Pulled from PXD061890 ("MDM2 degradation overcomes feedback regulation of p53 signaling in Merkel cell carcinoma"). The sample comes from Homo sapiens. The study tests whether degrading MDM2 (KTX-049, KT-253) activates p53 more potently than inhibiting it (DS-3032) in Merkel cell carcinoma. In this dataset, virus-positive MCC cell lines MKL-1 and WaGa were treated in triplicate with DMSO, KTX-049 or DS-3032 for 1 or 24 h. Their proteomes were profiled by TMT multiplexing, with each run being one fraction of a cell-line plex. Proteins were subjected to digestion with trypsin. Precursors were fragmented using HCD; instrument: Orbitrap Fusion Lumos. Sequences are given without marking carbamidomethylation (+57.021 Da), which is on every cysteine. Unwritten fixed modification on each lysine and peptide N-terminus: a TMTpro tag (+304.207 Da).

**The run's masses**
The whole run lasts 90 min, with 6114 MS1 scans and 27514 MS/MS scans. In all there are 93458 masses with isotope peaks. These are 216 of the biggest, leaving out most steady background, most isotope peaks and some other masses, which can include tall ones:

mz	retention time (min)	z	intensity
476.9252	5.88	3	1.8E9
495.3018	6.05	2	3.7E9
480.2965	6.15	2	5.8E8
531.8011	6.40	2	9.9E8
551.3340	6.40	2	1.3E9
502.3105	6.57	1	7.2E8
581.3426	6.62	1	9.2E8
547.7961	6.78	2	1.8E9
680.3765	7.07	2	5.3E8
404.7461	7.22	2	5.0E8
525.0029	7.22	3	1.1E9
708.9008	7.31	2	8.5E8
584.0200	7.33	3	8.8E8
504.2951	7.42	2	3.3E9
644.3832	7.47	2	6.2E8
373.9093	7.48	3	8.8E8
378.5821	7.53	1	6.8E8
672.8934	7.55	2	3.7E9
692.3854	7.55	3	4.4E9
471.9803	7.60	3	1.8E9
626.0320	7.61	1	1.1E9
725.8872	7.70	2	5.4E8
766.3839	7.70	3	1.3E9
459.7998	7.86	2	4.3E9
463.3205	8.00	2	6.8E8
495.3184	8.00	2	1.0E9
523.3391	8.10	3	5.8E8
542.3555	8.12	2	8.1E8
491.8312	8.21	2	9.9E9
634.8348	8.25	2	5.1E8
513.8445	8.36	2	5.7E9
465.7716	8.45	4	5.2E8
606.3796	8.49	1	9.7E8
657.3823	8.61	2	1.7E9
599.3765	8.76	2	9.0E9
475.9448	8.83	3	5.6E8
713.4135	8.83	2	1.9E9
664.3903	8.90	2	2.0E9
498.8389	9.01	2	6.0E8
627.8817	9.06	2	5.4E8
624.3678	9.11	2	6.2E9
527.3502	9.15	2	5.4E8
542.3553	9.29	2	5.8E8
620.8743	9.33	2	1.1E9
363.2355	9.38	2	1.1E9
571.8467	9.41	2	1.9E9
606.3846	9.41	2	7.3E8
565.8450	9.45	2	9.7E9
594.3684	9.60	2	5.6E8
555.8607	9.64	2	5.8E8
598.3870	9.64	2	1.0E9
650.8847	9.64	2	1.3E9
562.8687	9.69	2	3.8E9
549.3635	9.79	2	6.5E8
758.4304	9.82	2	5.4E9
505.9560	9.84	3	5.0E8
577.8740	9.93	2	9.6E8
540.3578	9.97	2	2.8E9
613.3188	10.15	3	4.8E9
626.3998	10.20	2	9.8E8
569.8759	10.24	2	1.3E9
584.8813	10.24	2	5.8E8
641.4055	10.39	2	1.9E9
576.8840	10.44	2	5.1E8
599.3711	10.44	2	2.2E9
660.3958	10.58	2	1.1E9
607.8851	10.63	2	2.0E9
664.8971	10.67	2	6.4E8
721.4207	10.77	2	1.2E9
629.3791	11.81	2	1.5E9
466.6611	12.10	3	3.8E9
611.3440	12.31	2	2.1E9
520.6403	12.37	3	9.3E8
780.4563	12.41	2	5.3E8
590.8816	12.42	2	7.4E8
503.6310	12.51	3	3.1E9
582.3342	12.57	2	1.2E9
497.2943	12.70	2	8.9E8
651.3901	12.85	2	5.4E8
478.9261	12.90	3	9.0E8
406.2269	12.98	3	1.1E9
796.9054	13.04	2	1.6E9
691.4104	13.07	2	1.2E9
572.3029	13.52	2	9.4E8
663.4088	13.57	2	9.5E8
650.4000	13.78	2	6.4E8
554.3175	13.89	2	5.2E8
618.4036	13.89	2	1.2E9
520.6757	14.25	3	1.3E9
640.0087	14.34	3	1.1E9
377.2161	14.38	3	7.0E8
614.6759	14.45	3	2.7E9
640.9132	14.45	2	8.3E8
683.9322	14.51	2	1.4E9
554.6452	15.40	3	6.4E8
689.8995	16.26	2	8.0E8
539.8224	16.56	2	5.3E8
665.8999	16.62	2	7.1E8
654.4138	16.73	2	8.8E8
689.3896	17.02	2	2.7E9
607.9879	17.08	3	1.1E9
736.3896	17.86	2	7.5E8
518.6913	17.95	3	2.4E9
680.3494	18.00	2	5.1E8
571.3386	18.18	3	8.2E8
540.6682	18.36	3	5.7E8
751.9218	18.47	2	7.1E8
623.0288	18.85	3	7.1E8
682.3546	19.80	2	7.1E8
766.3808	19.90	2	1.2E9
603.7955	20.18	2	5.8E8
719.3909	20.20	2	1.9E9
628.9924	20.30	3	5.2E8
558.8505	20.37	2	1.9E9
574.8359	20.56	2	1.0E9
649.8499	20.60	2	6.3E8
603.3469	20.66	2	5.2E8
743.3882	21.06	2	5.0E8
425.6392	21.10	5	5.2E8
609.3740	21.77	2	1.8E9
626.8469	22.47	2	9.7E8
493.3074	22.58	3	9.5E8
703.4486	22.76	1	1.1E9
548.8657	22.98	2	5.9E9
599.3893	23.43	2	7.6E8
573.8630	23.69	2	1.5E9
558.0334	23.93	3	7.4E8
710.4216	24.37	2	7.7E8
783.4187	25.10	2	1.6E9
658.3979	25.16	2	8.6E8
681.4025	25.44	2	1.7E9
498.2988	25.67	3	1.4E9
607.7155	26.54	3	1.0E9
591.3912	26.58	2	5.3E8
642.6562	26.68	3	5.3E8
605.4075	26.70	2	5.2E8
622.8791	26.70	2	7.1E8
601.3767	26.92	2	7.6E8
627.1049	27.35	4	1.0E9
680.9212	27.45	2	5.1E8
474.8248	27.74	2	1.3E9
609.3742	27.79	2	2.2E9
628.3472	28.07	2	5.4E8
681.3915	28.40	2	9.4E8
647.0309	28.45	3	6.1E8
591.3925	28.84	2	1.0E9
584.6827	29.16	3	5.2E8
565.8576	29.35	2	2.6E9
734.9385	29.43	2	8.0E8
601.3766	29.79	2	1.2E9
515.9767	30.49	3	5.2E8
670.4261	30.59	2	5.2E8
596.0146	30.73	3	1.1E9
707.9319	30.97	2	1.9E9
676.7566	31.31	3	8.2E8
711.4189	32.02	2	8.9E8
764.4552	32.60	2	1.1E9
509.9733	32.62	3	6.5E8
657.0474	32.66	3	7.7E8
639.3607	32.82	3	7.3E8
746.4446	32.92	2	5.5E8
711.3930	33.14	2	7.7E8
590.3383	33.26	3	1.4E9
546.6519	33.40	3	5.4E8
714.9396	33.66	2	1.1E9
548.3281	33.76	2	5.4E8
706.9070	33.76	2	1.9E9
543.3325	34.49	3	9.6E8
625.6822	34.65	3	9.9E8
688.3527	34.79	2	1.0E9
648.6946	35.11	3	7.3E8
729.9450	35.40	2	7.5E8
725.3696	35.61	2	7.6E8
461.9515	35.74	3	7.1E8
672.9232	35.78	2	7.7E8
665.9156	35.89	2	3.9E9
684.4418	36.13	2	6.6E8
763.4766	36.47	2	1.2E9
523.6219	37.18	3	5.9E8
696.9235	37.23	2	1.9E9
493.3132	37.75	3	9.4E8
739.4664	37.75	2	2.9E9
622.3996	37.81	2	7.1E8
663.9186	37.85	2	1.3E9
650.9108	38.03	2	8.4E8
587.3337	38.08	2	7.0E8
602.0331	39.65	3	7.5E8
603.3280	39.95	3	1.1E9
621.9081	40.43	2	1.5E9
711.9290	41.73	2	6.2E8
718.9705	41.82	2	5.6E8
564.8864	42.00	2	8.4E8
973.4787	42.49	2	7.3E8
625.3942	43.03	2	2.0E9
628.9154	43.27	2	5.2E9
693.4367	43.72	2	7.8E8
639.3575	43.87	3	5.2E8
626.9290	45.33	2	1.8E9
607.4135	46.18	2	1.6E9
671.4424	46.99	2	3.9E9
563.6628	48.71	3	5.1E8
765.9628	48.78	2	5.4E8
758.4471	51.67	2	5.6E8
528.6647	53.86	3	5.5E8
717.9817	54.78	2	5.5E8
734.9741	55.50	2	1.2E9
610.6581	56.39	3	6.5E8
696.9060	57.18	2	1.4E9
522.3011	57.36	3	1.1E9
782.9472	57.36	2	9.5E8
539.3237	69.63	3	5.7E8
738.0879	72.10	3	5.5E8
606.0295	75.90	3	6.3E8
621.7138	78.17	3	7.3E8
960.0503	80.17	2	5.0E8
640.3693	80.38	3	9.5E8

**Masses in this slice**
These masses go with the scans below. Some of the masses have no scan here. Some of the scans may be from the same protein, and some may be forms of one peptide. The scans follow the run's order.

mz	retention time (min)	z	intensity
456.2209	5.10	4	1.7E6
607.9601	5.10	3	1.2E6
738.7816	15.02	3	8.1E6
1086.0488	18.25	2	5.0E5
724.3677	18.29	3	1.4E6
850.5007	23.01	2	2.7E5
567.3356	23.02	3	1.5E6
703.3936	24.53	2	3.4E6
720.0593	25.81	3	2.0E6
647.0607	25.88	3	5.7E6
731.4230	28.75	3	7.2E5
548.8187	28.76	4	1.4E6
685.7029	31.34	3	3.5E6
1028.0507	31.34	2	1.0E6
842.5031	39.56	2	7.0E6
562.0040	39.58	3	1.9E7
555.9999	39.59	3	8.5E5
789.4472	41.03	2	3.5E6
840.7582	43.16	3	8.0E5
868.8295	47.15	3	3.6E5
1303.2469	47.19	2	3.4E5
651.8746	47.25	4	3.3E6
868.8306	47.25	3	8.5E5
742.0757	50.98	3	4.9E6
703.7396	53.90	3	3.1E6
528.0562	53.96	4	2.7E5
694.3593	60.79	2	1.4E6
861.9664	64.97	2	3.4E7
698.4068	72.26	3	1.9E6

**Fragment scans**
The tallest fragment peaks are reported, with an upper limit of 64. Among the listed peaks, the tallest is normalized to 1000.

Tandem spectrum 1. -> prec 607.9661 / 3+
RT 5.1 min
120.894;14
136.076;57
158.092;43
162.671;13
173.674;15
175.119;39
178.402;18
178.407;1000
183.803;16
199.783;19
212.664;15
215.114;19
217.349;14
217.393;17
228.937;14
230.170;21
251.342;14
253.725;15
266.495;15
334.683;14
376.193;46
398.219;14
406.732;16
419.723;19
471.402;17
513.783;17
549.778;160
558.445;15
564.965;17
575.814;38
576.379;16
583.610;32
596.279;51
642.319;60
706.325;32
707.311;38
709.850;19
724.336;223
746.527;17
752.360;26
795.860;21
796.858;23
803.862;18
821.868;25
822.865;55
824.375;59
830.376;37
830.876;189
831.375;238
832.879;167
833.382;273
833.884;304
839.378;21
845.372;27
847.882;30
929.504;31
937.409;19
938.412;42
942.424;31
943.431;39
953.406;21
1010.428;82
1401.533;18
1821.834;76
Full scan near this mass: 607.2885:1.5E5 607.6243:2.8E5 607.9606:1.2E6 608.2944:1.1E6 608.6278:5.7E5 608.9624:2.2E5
Ions assigned:
y(7)+	724.336
b(8)++	549.778
y(11)+	1010.428
b(10)++	642.319
imm(Y)	136.076
y(6)+	596.279
y(4)+	376.193
y(1)-NH3+	158.092
y(1)+	175.119
y(7)-NH3+	707.311
y(7)-H2O+	706.325
b(12)++	752.360
y(10)+	953.406
y(2)-NH3+	215.114
b(4)++	406.732
b(4)-NH3++	398.219
Top hit: SYSR[+14.0157]GGGDQGYGSGR - 0.85

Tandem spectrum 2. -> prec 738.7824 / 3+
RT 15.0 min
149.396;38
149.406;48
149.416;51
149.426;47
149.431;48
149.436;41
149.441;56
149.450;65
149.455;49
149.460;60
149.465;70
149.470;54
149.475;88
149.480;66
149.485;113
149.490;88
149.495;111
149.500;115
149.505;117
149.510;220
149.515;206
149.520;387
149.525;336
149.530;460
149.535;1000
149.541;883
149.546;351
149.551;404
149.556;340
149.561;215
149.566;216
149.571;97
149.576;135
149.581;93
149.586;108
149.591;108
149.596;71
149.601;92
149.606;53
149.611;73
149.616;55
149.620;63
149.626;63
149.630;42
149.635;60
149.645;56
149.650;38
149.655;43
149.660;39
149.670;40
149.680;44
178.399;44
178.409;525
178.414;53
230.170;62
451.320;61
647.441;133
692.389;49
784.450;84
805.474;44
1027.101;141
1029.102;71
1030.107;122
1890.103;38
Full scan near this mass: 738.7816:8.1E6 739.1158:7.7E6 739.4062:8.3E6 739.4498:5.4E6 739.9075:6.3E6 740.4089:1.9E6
Ions assigned:
y(3)+	647.441
b(9)++	784.450
y(1)+	451.320
b(4)+	692.389
b(5)+	805.474
Top hit: TASQLSENKPVK - 0.90

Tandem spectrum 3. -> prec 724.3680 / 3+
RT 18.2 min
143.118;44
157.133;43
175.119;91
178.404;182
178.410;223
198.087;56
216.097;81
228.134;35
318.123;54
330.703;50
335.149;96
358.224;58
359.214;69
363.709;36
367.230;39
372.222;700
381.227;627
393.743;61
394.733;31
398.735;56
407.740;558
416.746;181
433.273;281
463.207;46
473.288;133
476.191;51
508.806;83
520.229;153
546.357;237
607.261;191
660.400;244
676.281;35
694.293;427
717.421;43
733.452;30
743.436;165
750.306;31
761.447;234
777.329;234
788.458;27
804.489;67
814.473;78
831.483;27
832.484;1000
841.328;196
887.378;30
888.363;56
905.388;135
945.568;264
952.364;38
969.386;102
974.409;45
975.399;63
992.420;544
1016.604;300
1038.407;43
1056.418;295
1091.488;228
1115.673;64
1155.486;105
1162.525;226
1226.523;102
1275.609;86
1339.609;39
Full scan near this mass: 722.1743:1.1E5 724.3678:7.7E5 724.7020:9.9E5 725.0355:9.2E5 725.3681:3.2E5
Ions assigned:
b(5)+	832.484
y(9)-CH4SO+	992.420
y(6)+	694.293
b(7)+	1016.604
y(9)+	1056.418
b(1)+	433.273
b(6)+	945.568
b(3)+	660.400
b(2)+	546.357
b(4)+	761.447
y(7)-CH4SO+	777.329
y(10)-CH4SO+	1091.488
y(11)-CH4SO+	1162.525
y(7)+	841.328
y(5)+	607.261
b(4)-H2O+	743.436
y(4)+	520.229
y(8)-CH4SO+	905.388
y(10)+	1155.486
y(11)+	1226.523
y(8)+	969.386
y(2)+	335.149
y(1)+	175.119
y(12)-CH4SO+	1275.609
internal-NT	216.097
b(5)-H2O+	814.473
a(5)+	804.489
b(8)+	1115.673
internal-NT-H2O	198.087
y(2)-NH3+	318.123
y(8)-H2O++	476.191
y(3)+	463.207
y(9)-H2O+	1038.407
y(12)+	1339.609
y(8)-NH3+	952.364
internal-LN	228.134
y(6)-H2O+	676.281
a(4)+	733.452
Top hit: QLNTAIAVSQM[+15.9949]SSGQCR - 0.99

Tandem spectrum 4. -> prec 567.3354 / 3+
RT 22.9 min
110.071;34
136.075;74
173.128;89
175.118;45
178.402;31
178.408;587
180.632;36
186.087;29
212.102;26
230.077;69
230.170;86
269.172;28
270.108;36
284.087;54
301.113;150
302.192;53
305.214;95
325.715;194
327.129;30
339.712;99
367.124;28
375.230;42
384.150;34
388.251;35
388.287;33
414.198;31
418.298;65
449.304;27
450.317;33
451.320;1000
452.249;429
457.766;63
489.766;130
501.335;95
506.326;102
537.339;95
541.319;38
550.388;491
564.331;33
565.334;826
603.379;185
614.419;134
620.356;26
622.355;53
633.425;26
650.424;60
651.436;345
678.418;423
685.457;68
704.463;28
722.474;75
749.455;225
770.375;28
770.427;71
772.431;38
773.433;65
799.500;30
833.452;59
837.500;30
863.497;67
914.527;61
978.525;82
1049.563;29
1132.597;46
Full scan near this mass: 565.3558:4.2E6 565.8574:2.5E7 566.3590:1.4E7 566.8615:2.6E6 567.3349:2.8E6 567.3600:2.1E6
Ions assigned:
y(1)+	451.320
b(2)+	565.334
y(2)+	550.388
b(1)+	452.249
b(3)+	678.418
y(3)+	651.436
b(4)+	749.455
internal-AND	301.113
b(3)-CH4SO+	614.419
whole tag	305.214
b(2)-CH4SO+	501.335
a(2)+	537.339
b(6)+	978.525
y(4)+	722.474
internal-ND	230.077
b(4)-CH4SO+	685.457
b(5)+	863.497
b(6)-CH4SO+	914.527
a(3)+	650.424
b(8)-H2O+	1132.597
internal-IAND	414.198
b(5)-CH4SO+	799.500
y(5)+	837.500
b(7)+	1049.563
internal-AN	186.087
y(4)-H2O+	704.463
y(3)-H2O+	633.425
Top hit: M[+15.9949]IIANDATVK - 0.99

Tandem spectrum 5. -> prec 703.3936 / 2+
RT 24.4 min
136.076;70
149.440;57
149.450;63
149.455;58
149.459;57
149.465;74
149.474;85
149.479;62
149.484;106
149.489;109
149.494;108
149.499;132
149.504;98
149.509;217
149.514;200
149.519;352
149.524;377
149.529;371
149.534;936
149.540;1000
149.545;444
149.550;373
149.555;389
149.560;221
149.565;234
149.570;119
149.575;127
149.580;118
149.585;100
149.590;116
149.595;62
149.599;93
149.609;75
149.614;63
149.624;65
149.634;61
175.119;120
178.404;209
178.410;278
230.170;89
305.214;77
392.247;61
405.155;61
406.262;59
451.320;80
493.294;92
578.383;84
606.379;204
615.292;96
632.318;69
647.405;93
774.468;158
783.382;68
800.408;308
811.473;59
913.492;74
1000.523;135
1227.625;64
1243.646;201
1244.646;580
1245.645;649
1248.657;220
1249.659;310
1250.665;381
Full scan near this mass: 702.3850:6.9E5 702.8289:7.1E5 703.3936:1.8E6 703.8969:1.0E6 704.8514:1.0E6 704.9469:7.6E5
Ions assigned:
y(7)+	800.408
b(3)+	606.379
b(5)+	774.468
y(9)+	1000.523
y(1)+	175.119
y(5)-NH3+	615.292
b(2)+	493.294
a(3)+	578.383
whole tag	305.214
y(8)+	913.492
y(5)+	632.318
y(7)-NH3+	783.382
y(3)-NH3+	405.155
b(1)+	406.262
Top hit: TSLPAPLSCR - 0.90

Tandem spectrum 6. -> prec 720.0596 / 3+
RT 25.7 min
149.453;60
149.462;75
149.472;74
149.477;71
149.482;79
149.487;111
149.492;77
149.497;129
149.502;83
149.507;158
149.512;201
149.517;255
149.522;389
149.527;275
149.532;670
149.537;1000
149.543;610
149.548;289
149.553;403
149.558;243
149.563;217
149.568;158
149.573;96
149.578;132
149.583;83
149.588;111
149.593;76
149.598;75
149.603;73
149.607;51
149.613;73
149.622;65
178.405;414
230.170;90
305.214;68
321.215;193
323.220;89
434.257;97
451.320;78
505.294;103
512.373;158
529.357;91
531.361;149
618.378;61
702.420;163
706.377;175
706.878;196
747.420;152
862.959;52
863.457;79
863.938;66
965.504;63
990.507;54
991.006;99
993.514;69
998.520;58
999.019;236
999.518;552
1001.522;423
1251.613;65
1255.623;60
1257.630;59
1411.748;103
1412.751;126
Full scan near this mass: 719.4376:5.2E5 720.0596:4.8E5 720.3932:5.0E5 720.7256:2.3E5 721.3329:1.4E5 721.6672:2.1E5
Ions assigned: no ion series assigned
Top hit: unidentified

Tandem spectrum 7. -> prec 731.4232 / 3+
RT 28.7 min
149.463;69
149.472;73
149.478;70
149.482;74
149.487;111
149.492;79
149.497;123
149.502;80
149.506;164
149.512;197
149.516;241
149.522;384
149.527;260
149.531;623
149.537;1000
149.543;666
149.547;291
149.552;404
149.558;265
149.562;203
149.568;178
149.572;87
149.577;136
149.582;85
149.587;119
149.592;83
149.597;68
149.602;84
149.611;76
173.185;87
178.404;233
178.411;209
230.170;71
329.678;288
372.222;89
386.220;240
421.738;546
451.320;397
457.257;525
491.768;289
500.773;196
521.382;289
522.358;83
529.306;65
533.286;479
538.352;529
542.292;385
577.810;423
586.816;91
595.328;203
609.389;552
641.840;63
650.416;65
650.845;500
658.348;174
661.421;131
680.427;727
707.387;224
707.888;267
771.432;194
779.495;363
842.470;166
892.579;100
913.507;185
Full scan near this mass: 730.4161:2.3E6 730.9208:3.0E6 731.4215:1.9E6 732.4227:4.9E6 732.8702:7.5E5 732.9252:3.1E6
Ions assigned:
y(4)+	680.427
y(3)+	609.389
b(5)++	421.738
y(2)+	538.352
b(6)++	457.257
b(10)++	650.845
b(9)-H2O++	577.810
y(1)+	451.320
b(8)-H2O++	542.292
y(5)+	779.495
b(7)-H2O++	491.768
b(3)++	329.678
b(11)++ M+1	707.888
b(4)++	386.220
b(11)++	707.387
b(7)++	500.773
b(4)+	771.432
b(6)+	913.507
b(3)+	658.348
b(5)+	842.470
y(6)+	892.579
b(9)++	586.816
b(2)+	529.306
b(10)-H2O++	641.840
Top hit: SHEIAASTAQLVAASK - 0.99

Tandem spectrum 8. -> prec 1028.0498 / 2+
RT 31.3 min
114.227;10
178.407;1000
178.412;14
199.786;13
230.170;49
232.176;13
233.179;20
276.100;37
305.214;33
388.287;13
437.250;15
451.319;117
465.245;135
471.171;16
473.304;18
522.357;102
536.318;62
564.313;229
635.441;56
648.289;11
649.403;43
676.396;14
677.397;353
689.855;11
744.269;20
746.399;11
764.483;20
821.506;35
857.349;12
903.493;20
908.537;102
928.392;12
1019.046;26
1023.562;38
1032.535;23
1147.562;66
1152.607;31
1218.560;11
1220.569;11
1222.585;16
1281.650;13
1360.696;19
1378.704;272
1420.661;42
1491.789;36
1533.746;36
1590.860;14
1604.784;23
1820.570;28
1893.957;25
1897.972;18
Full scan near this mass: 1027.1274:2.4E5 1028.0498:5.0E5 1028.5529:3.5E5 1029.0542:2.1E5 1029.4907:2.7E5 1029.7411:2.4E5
Ions assigned:
b(3)+	677.397
y(10)+	1378.704
b(2)+	564.313
b(1)+	465.245
y(1)+	451.319
y(2)+	522.357
y(6)+	908.537
b(7)+	1147.562
a(2)+	536.318
y(3)+	635.441
a(3)+	649.403
b(10)+	1420.661
y(7)+	1023.562
y(11)+	1491.789
b(11)+	1533.746
y(5)+	821.506
whole tag	305.214
y(8)+	1152.607
parent-H2O++	1019.046
b(12)+	1604.784
b(6)+	1032.535
b(5)+	903.493
y(4)+	764.483
y(10)-H2O+	1360.696
internal-PEED	471.171
a(1)+	437.250
y(12)+	1590.860
y(9)+	1281.650
y(10)++	689.855
y(11)++	746.399
Top hit: CVLPEEDSGELAK - 0.99

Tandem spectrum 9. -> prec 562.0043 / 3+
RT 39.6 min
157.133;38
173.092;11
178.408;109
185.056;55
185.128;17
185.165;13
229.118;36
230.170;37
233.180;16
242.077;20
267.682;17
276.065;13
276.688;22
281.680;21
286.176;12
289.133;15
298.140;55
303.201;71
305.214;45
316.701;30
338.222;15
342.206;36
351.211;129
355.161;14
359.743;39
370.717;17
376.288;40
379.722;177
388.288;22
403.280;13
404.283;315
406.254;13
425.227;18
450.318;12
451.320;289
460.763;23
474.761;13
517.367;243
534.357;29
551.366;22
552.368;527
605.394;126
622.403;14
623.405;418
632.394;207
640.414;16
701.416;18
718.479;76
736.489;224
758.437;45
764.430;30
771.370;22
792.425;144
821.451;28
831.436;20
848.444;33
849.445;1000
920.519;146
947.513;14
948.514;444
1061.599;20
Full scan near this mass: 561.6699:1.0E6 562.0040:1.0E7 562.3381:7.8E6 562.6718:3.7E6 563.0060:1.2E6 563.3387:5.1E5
Ions assigned:
b(5)+	849.445
y(2)+	552.368
b(6)+	948.514
y(3)+	623.405
b(1)+	404.283
y(1)+	451.320
b(2)+	517.367
y(4)+	736.489
b(3)+	632.394
a(6)+	920.519
b(4)+	792.425
y(3)-H2O+	605.394
y(4)-H2O+	718.479
y(3)-H2O++	303.201
whole tag	305.214
a(1)+	376.288
y(4)-H2O++	359.743
internal-LA-CO	157.133
internal-ID	229.118
a(4)+	764.430
y(2)-H2O+	534.357
a(5)+	821.451
y(2)++	276.688
b(7)+	1061.599
b(5)-H2O+	831.436
internal-LA	185.128
y(2)-H2O++	267.682
internal-DC	276.065
internal-LAT	286.176
internal-AT	173.092
Top hit: VIDCGVLATK - 0.99

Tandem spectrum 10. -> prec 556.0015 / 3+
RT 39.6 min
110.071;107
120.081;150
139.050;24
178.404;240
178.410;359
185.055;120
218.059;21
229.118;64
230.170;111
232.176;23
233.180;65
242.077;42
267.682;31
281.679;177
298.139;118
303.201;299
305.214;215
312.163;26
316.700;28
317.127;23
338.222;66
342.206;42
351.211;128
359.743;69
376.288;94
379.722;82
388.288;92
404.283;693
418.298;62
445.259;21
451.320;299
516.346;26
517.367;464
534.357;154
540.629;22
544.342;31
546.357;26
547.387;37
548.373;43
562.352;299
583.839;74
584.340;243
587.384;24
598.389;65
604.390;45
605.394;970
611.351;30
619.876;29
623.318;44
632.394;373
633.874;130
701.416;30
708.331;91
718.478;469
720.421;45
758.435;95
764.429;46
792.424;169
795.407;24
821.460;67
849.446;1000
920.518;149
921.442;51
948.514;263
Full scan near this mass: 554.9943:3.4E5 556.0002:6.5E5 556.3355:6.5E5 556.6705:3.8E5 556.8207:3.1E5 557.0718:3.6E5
Against scan 9, this peptide measures about 18.01 Da lighter. Shared peaks include scan 9's b(1)+, b(2)+, b(3)+, b(4)+, b(5)+, b(6)+ and y(1)+. Shifted by that mass, divided by the ion's charge: that scan's y(2)+ to 534.357, y(2)++ to 267.682, y(3)+ to 605.394, y(4)+ to 718.478.
Ions assigned:
b(5)+	849.446
y(3)+	605.394
b(1)+	404.283
y(4)+	718.478
b(2)+	517.367
b(3)+	632.394
y(1)+	451.320
y(3)++	303.201
b(6)+	948.514
whole tag	305.214
b(4)+	792.424
y(2)+	534.357
a(6)+	920.518
a(1)+	376.288
y(4)++	359.743
internal-ID	229.118
a(4)+	764.429
y(2)++	267.682
y(2)-H2O+	516.346
y(3)-H2O+	587.384
internal-CGV	317.127
internal-CG	218.059
Top hit: VIDCGVLAT[-18.0106]K - 0.90

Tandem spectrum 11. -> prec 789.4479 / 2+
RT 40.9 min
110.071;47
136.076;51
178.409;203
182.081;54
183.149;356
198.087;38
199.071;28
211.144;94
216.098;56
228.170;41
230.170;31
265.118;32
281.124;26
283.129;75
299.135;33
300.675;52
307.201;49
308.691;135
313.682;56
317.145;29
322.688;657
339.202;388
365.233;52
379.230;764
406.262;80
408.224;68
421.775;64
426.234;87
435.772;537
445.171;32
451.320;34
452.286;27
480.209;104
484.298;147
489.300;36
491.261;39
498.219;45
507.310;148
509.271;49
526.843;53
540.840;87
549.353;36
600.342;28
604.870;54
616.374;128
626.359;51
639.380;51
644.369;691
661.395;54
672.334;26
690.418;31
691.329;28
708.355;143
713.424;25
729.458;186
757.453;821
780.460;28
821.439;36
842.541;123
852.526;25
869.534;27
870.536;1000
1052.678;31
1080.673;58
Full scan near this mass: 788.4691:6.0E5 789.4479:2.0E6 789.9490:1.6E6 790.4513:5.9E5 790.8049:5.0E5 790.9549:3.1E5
Ions assigned:
b(5)+	870.536
b(4)+	757.453
b(3)+	644.369
b(5)++	435.772
internal-PIQ	339.202
internal-LP-CO	183.149
a(4)+	729.458
b(2)+	507.310
b(6)++	484.298
y(6)+	708.355
a(3)+	616.374
a(5)+	842.541
y(4)-H2O+	480.209
internal-LP	211.144
internal-PIQS	426.234
b(7)++	540.840
b(1)+	406.262
y(2)+	283.129
b(7)+	1080.673
internal-QS	216.098
y(1)+	182.081
b(8)++	604.870
imm(Y)	136.076
b(3)-H2O+	626.359
b(9)-H2O++	639.380
imm(H)	110.071
y(4)+	498.219
internal-QS-H2O	198.087
b(2)-H2O+	489.300
y(7)+	821.439
internal-QST-H2O	299.135
y(2)-H2O+	265.118
a(7)+	1052.678
internal-QST	317.145
y(6)-NH3+	691.329
internal-LPIQ	452.286
b(5)-H2O+	852.526
Top hit: TTHLLPIQSTY - 0.99

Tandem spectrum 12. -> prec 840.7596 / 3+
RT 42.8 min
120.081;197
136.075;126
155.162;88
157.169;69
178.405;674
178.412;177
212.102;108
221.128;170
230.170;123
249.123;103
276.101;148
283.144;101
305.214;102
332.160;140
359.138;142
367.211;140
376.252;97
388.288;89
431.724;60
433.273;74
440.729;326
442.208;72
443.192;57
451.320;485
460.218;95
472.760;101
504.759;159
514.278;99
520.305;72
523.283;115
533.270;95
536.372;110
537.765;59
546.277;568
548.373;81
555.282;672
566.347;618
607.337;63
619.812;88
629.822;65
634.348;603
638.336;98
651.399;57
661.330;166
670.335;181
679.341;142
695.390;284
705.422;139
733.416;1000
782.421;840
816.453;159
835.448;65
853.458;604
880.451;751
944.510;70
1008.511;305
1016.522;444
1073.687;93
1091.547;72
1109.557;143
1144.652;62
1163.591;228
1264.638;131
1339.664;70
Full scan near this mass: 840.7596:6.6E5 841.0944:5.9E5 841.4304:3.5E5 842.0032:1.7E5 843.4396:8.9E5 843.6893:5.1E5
Ions assigned:
b(5)+	733.416
y(4)+	782.421
b(6)+	880.451
y(2)+	566.347
y(5)+	853.458
b(4)+	634.348
y(1)+	451.320
y(6)+	1016.522
b(7)+	1008.511
y(3)+	695.390
y(7)+	1163.591
imm(F)	120.081
internal-TF-CO	221.128
b(6)-CH4SO+	816.453
internal-M[+15.9949]Q	276.101
b(8)+	1109.557
a(5)+	705.422
y(8)+	1264.638
imm(Y)	136.075
internal-TF	249.123
whole tag	305.214
b(1)+	376.252
b(2)+	433.273
b(3)+	520.305
b(8)-H2O+	1091.547
b(10)-H2O+	1339.664
b(7)-CH4SO+	944.510
y(5)-H2O+	835.448
Top hit: AGSNVM[+15.9949]QTFTFYASEDK - 0.99

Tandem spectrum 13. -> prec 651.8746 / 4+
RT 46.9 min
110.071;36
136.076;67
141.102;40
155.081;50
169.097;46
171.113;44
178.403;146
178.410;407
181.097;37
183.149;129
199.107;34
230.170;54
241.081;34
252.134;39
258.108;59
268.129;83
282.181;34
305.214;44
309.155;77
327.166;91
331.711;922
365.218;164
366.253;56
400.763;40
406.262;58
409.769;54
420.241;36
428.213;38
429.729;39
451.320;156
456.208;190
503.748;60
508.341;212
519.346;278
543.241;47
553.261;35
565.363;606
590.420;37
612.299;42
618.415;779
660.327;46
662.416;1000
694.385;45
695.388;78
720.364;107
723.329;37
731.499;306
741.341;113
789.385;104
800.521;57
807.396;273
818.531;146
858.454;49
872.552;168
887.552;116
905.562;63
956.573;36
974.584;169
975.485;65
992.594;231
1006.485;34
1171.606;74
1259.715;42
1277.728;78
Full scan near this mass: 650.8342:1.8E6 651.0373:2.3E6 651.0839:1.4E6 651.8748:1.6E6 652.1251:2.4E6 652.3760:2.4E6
Ions assigned:
y(4)+	662.416
y(4)++	331.711
b(3)+	618.415
y(3)+	565.363
b(4)+	731.499
b(2)+	519.346
b(7)+	992.594
y(2)+	508.341
internal-PTQE	456.208
b(7)-H2O+	974.584
y(6)+	872.552
internal-PLPG	365.218
y(1)+	451.320
b(5)+	818.531
b(6)-H2O+	887.552
internal-PTQ	327.166
b(10)+	1277.728
internal-PTQ-H2O	309.155
b(6)+	905.562
internal-QE	258.108
b(1)+	406.262
b(5)-H2O+	800.521
internal-PG	155.081
whole tag	305.214
internal-PT-CO	171.113
internal-PTSPTQ	612.299
b(10)-H2O+	1259.715
internal-PT-H2O	181.097
a(3)+	590.420
internal-PTQEP	553.261
internal-PT	199.107
Top hit: TLVLSSSPTSPTQEPLPGGK - 0.99

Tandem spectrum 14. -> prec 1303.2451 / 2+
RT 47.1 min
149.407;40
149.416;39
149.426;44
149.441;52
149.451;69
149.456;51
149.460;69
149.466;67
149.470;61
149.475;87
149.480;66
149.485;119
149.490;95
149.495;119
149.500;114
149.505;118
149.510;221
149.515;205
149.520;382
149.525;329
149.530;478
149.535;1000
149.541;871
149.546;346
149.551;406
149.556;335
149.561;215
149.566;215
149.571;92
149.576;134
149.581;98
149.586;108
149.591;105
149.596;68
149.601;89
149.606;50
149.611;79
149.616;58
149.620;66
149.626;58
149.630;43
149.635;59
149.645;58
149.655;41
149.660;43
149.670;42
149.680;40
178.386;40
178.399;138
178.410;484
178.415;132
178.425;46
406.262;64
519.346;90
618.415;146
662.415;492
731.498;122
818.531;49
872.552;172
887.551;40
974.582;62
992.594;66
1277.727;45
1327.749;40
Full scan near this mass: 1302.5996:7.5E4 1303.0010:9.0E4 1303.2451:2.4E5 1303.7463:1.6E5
Ions assigned:
y(4)+	662.415
y(6)+	872.552
b(3)+	618.415
b(4)+	731.498
b(2)+	519.346
b(7)+	992.594
b(1)+	406.262
b(7)-H2O+	974.582
b(5)+	818.531
b(10)+	1277.727
b(6)-H2O+	887.551
y(10)+	1327.749
Top hit: TLVLSSSPTSPTQEPLPGGK selected as M+1 - 0.90

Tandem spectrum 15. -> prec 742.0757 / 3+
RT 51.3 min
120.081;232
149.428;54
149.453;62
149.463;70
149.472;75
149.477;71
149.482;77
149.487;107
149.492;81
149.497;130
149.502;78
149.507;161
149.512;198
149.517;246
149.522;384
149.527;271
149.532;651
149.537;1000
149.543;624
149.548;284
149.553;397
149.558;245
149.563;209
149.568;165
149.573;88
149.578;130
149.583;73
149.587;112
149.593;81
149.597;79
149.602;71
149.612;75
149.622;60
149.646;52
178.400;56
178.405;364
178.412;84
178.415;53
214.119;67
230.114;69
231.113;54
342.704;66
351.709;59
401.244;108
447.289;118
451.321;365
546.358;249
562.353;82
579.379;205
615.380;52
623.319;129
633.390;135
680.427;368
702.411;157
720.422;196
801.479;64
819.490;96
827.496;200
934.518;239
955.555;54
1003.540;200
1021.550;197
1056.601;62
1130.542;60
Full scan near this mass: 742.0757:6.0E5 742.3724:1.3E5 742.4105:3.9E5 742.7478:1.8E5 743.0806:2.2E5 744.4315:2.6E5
Ions assigned:
y(3)+	680.427
y(1)+	451.321
b(3)+	546.358
b(7)+	934.518
imm(F)	120.081
y(2)+	579.379
y(4)+	827.496
b(8)-H2O+	1003.540
b(8)+	1021.550
b(5)+	720.422
b(5)-H2O+	702.411
b(4)+	633.390
b(2)+	447.289
b(6)+	819.490
y(2)-NH3+	562.353
b(6)-H2O+	801.479
y(6)+	1056.601
y(5)+	955.555
b(4)-H2O+	615.380
Top hit: AAVSSVDSFTQFTQK - 0.99

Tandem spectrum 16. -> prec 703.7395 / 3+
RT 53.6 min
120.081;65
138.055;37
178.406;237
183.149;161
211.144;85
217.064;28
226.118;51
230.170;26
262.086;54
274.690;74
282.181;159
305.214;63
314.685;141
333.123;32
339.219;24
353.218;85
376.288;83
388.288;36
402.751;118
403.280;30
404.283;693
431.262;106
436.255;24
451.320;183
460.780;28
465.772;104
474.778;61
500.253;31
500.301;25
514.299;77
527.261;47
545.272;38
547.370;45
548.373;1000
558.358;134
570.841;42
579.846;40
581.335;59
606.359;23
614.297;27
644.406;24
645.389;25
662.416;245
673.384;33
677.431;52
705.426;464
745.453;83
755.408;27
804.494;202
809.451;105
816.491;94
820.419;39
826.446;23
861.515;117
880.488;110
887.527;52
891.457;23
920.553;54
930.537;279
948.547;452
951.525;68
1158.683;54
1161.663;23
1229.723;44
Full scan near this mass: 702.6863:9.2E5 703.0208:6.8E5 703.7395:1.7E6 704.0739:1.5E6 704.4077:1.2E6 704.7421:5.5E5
Ions assigned:
y(2)+	548.373
b(1)+	404.283
b(4)+	705.426
b(7)+	948.547
b(7)-H2O+	930.537
y(3)+	662.416
b(5)+	804.494
y(1)+	451.320
internal-PL-CO	183.149
internal-PLA	282.181
b(3)+	558.358
b(6)+	861.515
y(5)+	880.488
y(4)+	809.451
y(5)-CH4SO+	816.491
internal-PL	211.144
internal-PLAA	353.218
y(4)-CH4SO+	745.453
a(1)+	376.288
y(2)++	274.690
y(6)+	951.525
imm(F)	120.081
whole tag	305.214
y(8)++	581.335
a(7)+	920.553
b(9)+	1158.683
internal-M[+15.9949]N	262.086
a(4)+	677.431
y(6)-CH4SO+	887.527
b(10)+	1229.723
internal-PGFVGS	545.272
internal-AM[+15.9949]N	333.123
internal-PLAAM[+15.9949]	500.253
internal-PLAAM[+15.9949]N	614.297
y(3)-NH3+	645.389
y(3)-H2O+	644.406
y(8)+	1161.663
Top hit: VPGFVGSPLAAM[+15.9949]NPK - 0.99

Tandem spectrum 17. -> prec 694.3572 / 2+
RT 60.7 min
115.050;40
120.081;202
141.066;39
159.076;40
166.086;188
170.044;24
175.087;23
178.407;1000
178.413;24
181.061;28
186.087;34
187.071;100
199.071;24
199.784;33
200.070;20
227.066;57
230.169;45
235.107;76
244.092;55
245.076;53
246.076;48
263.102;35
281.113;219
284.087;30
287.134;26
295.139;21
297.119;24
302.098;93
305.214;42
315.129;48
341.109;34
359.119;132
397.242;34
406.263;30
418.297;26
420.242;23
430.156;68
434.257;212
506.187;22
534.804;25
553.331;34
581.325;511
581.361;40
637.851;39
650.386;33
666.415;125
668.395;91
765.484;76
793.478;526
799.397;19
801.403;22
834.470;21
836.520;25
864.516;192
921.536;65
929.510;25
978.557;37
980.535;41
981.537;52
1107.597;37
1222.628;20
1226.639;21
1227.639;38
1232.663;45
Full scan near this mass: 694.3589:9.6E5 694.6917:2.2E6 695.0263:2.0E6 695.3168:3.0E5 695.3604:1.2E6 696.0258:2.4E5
Ions assigned:
b(4)+	793.478
b(2)+	581.325
y(2)+	281.113
b(1)+	434.257
imm(F)	120.081
b(5)+	864.516
y(1)+	166.086
internal-GGED	359.119
a(3)+	666.415
internal-GE	187.071
internal-GED	302.098
a(4)+	765.484
b(6)+	921.536
internal-ED-H2O	227.066
internal-GGE	244.092
internal-ED	245.076
internal-AGGE	315.129
whole tag	305.214
internal-GG	115.050
internal-GE-CO	159.076
b(8)+	1107.597
b(7)+	978.557
y(2)-H2O+	263.102
internal-AGG	186.087
a(2)+	553.331
internal-GED-H2O	284.087
a(1)+	406.263
a(5)+	836.520
y(5)-H2O+	506.187
b(9)+	1222.628
Top hit: EFLVAGGEDF - 0.99

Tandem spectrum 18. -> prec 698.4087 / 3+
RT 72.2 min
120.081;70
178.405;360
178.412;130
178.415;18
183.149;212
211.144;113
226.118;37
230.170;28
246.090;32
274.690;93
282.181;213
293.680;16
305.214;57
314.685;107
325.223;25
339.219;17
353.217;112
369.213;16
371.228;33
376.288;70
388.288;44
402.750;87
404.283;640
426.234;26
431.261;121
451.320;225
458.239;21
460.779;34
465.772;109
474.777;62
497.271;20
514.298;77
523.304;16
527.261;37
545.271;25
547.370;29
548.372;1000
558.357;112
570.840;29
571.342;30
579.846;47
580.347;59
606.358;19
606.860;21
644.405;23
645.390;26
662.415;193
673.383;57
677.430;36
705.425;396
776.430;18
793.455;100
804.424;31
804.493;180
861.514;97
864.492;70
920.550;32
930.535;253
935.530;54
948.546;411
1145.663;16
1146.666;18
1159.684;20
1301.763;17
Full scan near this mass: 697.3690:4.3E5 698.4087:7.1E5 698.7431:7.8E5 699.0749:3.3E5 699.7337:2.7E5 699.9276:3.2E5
Relative to scan 16, this peptide measures about 15.99 Da lighter. Shared peaks include scan 16's b(4)+, b(5)+, b(6)+, b(7)+, y(1)+, y(2)+, y(2)++ and y(3)+. Moved by the same mass: that scan's y(4)+ to 793.455, y(5)+ to 864.492, y(6)+ to 935.530, y(8)+ to 1145.663.
Ions assigned:
y(2)+	548.372
b(1)+	404.283
b(7)+	948.546
b(4)+	705.425
b(7)-H2O+	930.535
y(1)+	451.320
internal-PLA	282.181
internal-PL-CO	183.149
y(3)+	662.415
b(5)+	804.493
internal-PL	211.144
b(3)+	558.357
internal-PLAA	353.217
y(4)+	793.455
b(6)+	861.514
y(2)++	274.690
y(5)+	864.492
a(1)+	376.288
imm(F)	120.081
whole tag	305.214
y(6)+	935.530
a(4)+	677.430
internal-MN	246.090
a(7)+	920.550
y(3)-NH3+	645.390
internal-PGFVGS	545.271
y(3)-H2O+	644.405
internal-PGFVG	458.239
y(8)+ M+1	1146.666
y(4)-NH3+	776.430
y(8)+	1145.663
internal-SPLA	369.213
Top hit: VPGFVGSPLAAMNPK - 0.99

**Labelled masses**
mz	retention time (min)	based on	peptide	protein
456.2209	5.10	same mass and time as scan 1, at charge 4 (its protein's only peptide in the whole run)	SYSR[+14.0157]GGGDQGYGSGR	RBM3 (rests on one peptide)
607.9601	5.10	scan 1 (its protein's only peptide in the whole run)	SYSR[+14.0157]GGGDQGYGSGR	RBM3 (rests on one peptide)
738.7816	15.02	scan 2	TASQLSENKPVK	NKTR
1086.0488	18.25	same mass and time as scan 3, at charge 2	QLNTAIAVSQM[+15.9949]SSGQCR	HIP1R
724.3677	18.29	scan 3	QLNTAIAVSQM[+15.9949]SSGQCR	HIP1R
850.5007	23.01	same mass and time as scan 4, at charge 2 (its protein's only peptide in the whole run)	M[+15.9949]IIANDATVK	MCCC2 (rests on one peptide)
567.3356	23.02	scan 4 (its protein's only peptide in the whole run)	M[+15.9949]IIANDATVK	MCCC2 (rests on one peptide)
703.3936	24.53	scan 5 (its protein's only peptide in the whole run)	TSLPAPLSCR	HES6 (rests on one peptide)
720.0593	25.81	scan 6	unassigned	-
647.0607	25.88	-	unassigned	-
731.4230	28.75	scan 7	SHEIAASTAQLVAASK	HIP1R (or a close relative)
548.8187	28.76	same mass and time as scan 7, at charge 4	SHEIAASTAQLVAASK	HIP1R (or a close relative)
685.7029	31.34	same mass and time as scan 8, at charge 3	CVLPEEDSGELAK	STRAP
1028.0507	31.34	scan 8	CVLPEEDSGELAK	STRAP
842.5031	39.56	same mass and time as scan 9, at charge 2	VIDCGVLATK	NKTR
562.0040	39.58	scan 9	VIDCGVLATK	NKTR
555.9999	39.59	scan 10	VIDCGVLAT[-18.0106]K	NKTR
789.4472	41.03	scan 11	TTHLLPIQSTY	NKTR
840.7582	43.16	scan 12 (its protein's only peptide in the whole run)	AGSNVM[+15.9949]QTFTFYASEDK	BHMT (rests on one peptide)
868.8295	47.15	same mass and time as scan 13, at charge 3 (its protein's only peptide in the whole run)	TLVLSSSPTSPTQEPLPGGK	RAB3IP (rests on one peptide)
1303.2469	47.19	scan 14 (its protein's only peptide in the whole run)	TLVLSSSPTSPTQEPLPGGK selected as M+1	RAB3IP (rests on one peptide)
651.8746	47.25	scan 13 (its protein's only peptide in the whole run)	TLVLSSSPTSPTQEPLPGGK	RAB3IP (rests on one peptide)
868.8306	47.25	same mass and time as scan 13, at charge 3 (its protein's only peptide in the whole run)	TLVLSSSPTSPTQEPLPGGK	RAB3IP (rests on one peptide)
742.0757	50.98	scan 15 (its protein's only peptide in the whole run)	AAVSSVDSFTQFTQK	HIKESHI (rests on one peptide)
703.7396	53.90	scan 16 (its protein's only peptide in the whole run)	VPGFVGSPLAAM[+15.9949]NPK	PATL1 (rests on one peptide)
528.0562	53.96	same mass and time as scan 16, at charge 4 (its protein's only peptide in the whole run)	VPGFVGSPLAAM[+15.9949]NPK	PATL1 (rests on one peptide)
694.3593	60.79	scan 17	EFLVAGGEDF	STRAP
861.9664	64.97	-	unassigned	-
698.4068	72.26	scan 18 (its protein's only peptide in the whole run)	VPGFVGSPLAAMNPK	PATL1 (rests on one peptide)

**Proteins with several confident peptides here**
- Scans 2, 9, 10 and 11: 3 peptides of NK-tumor recognition protein (NKTR, P30414). These scans cover residues 170-179, 570-581 and 640-650 of its 1462 residues.
- Scans 3 and 7: 2 peptides of Huntingtin-interacting protein 1-related protein (HIP1R, O75146). These scans cover residues 196-212 and 907-922 of its 1068 residues. 1 of the peptides could also come from a close relative.
- Scans 8 and 17: 2 peptides of Serine-threonine kinase receptor-associated protein (STRAP, Q9Y3F4). These scans cover residues 236-245 and 305-317 of its 350 residues.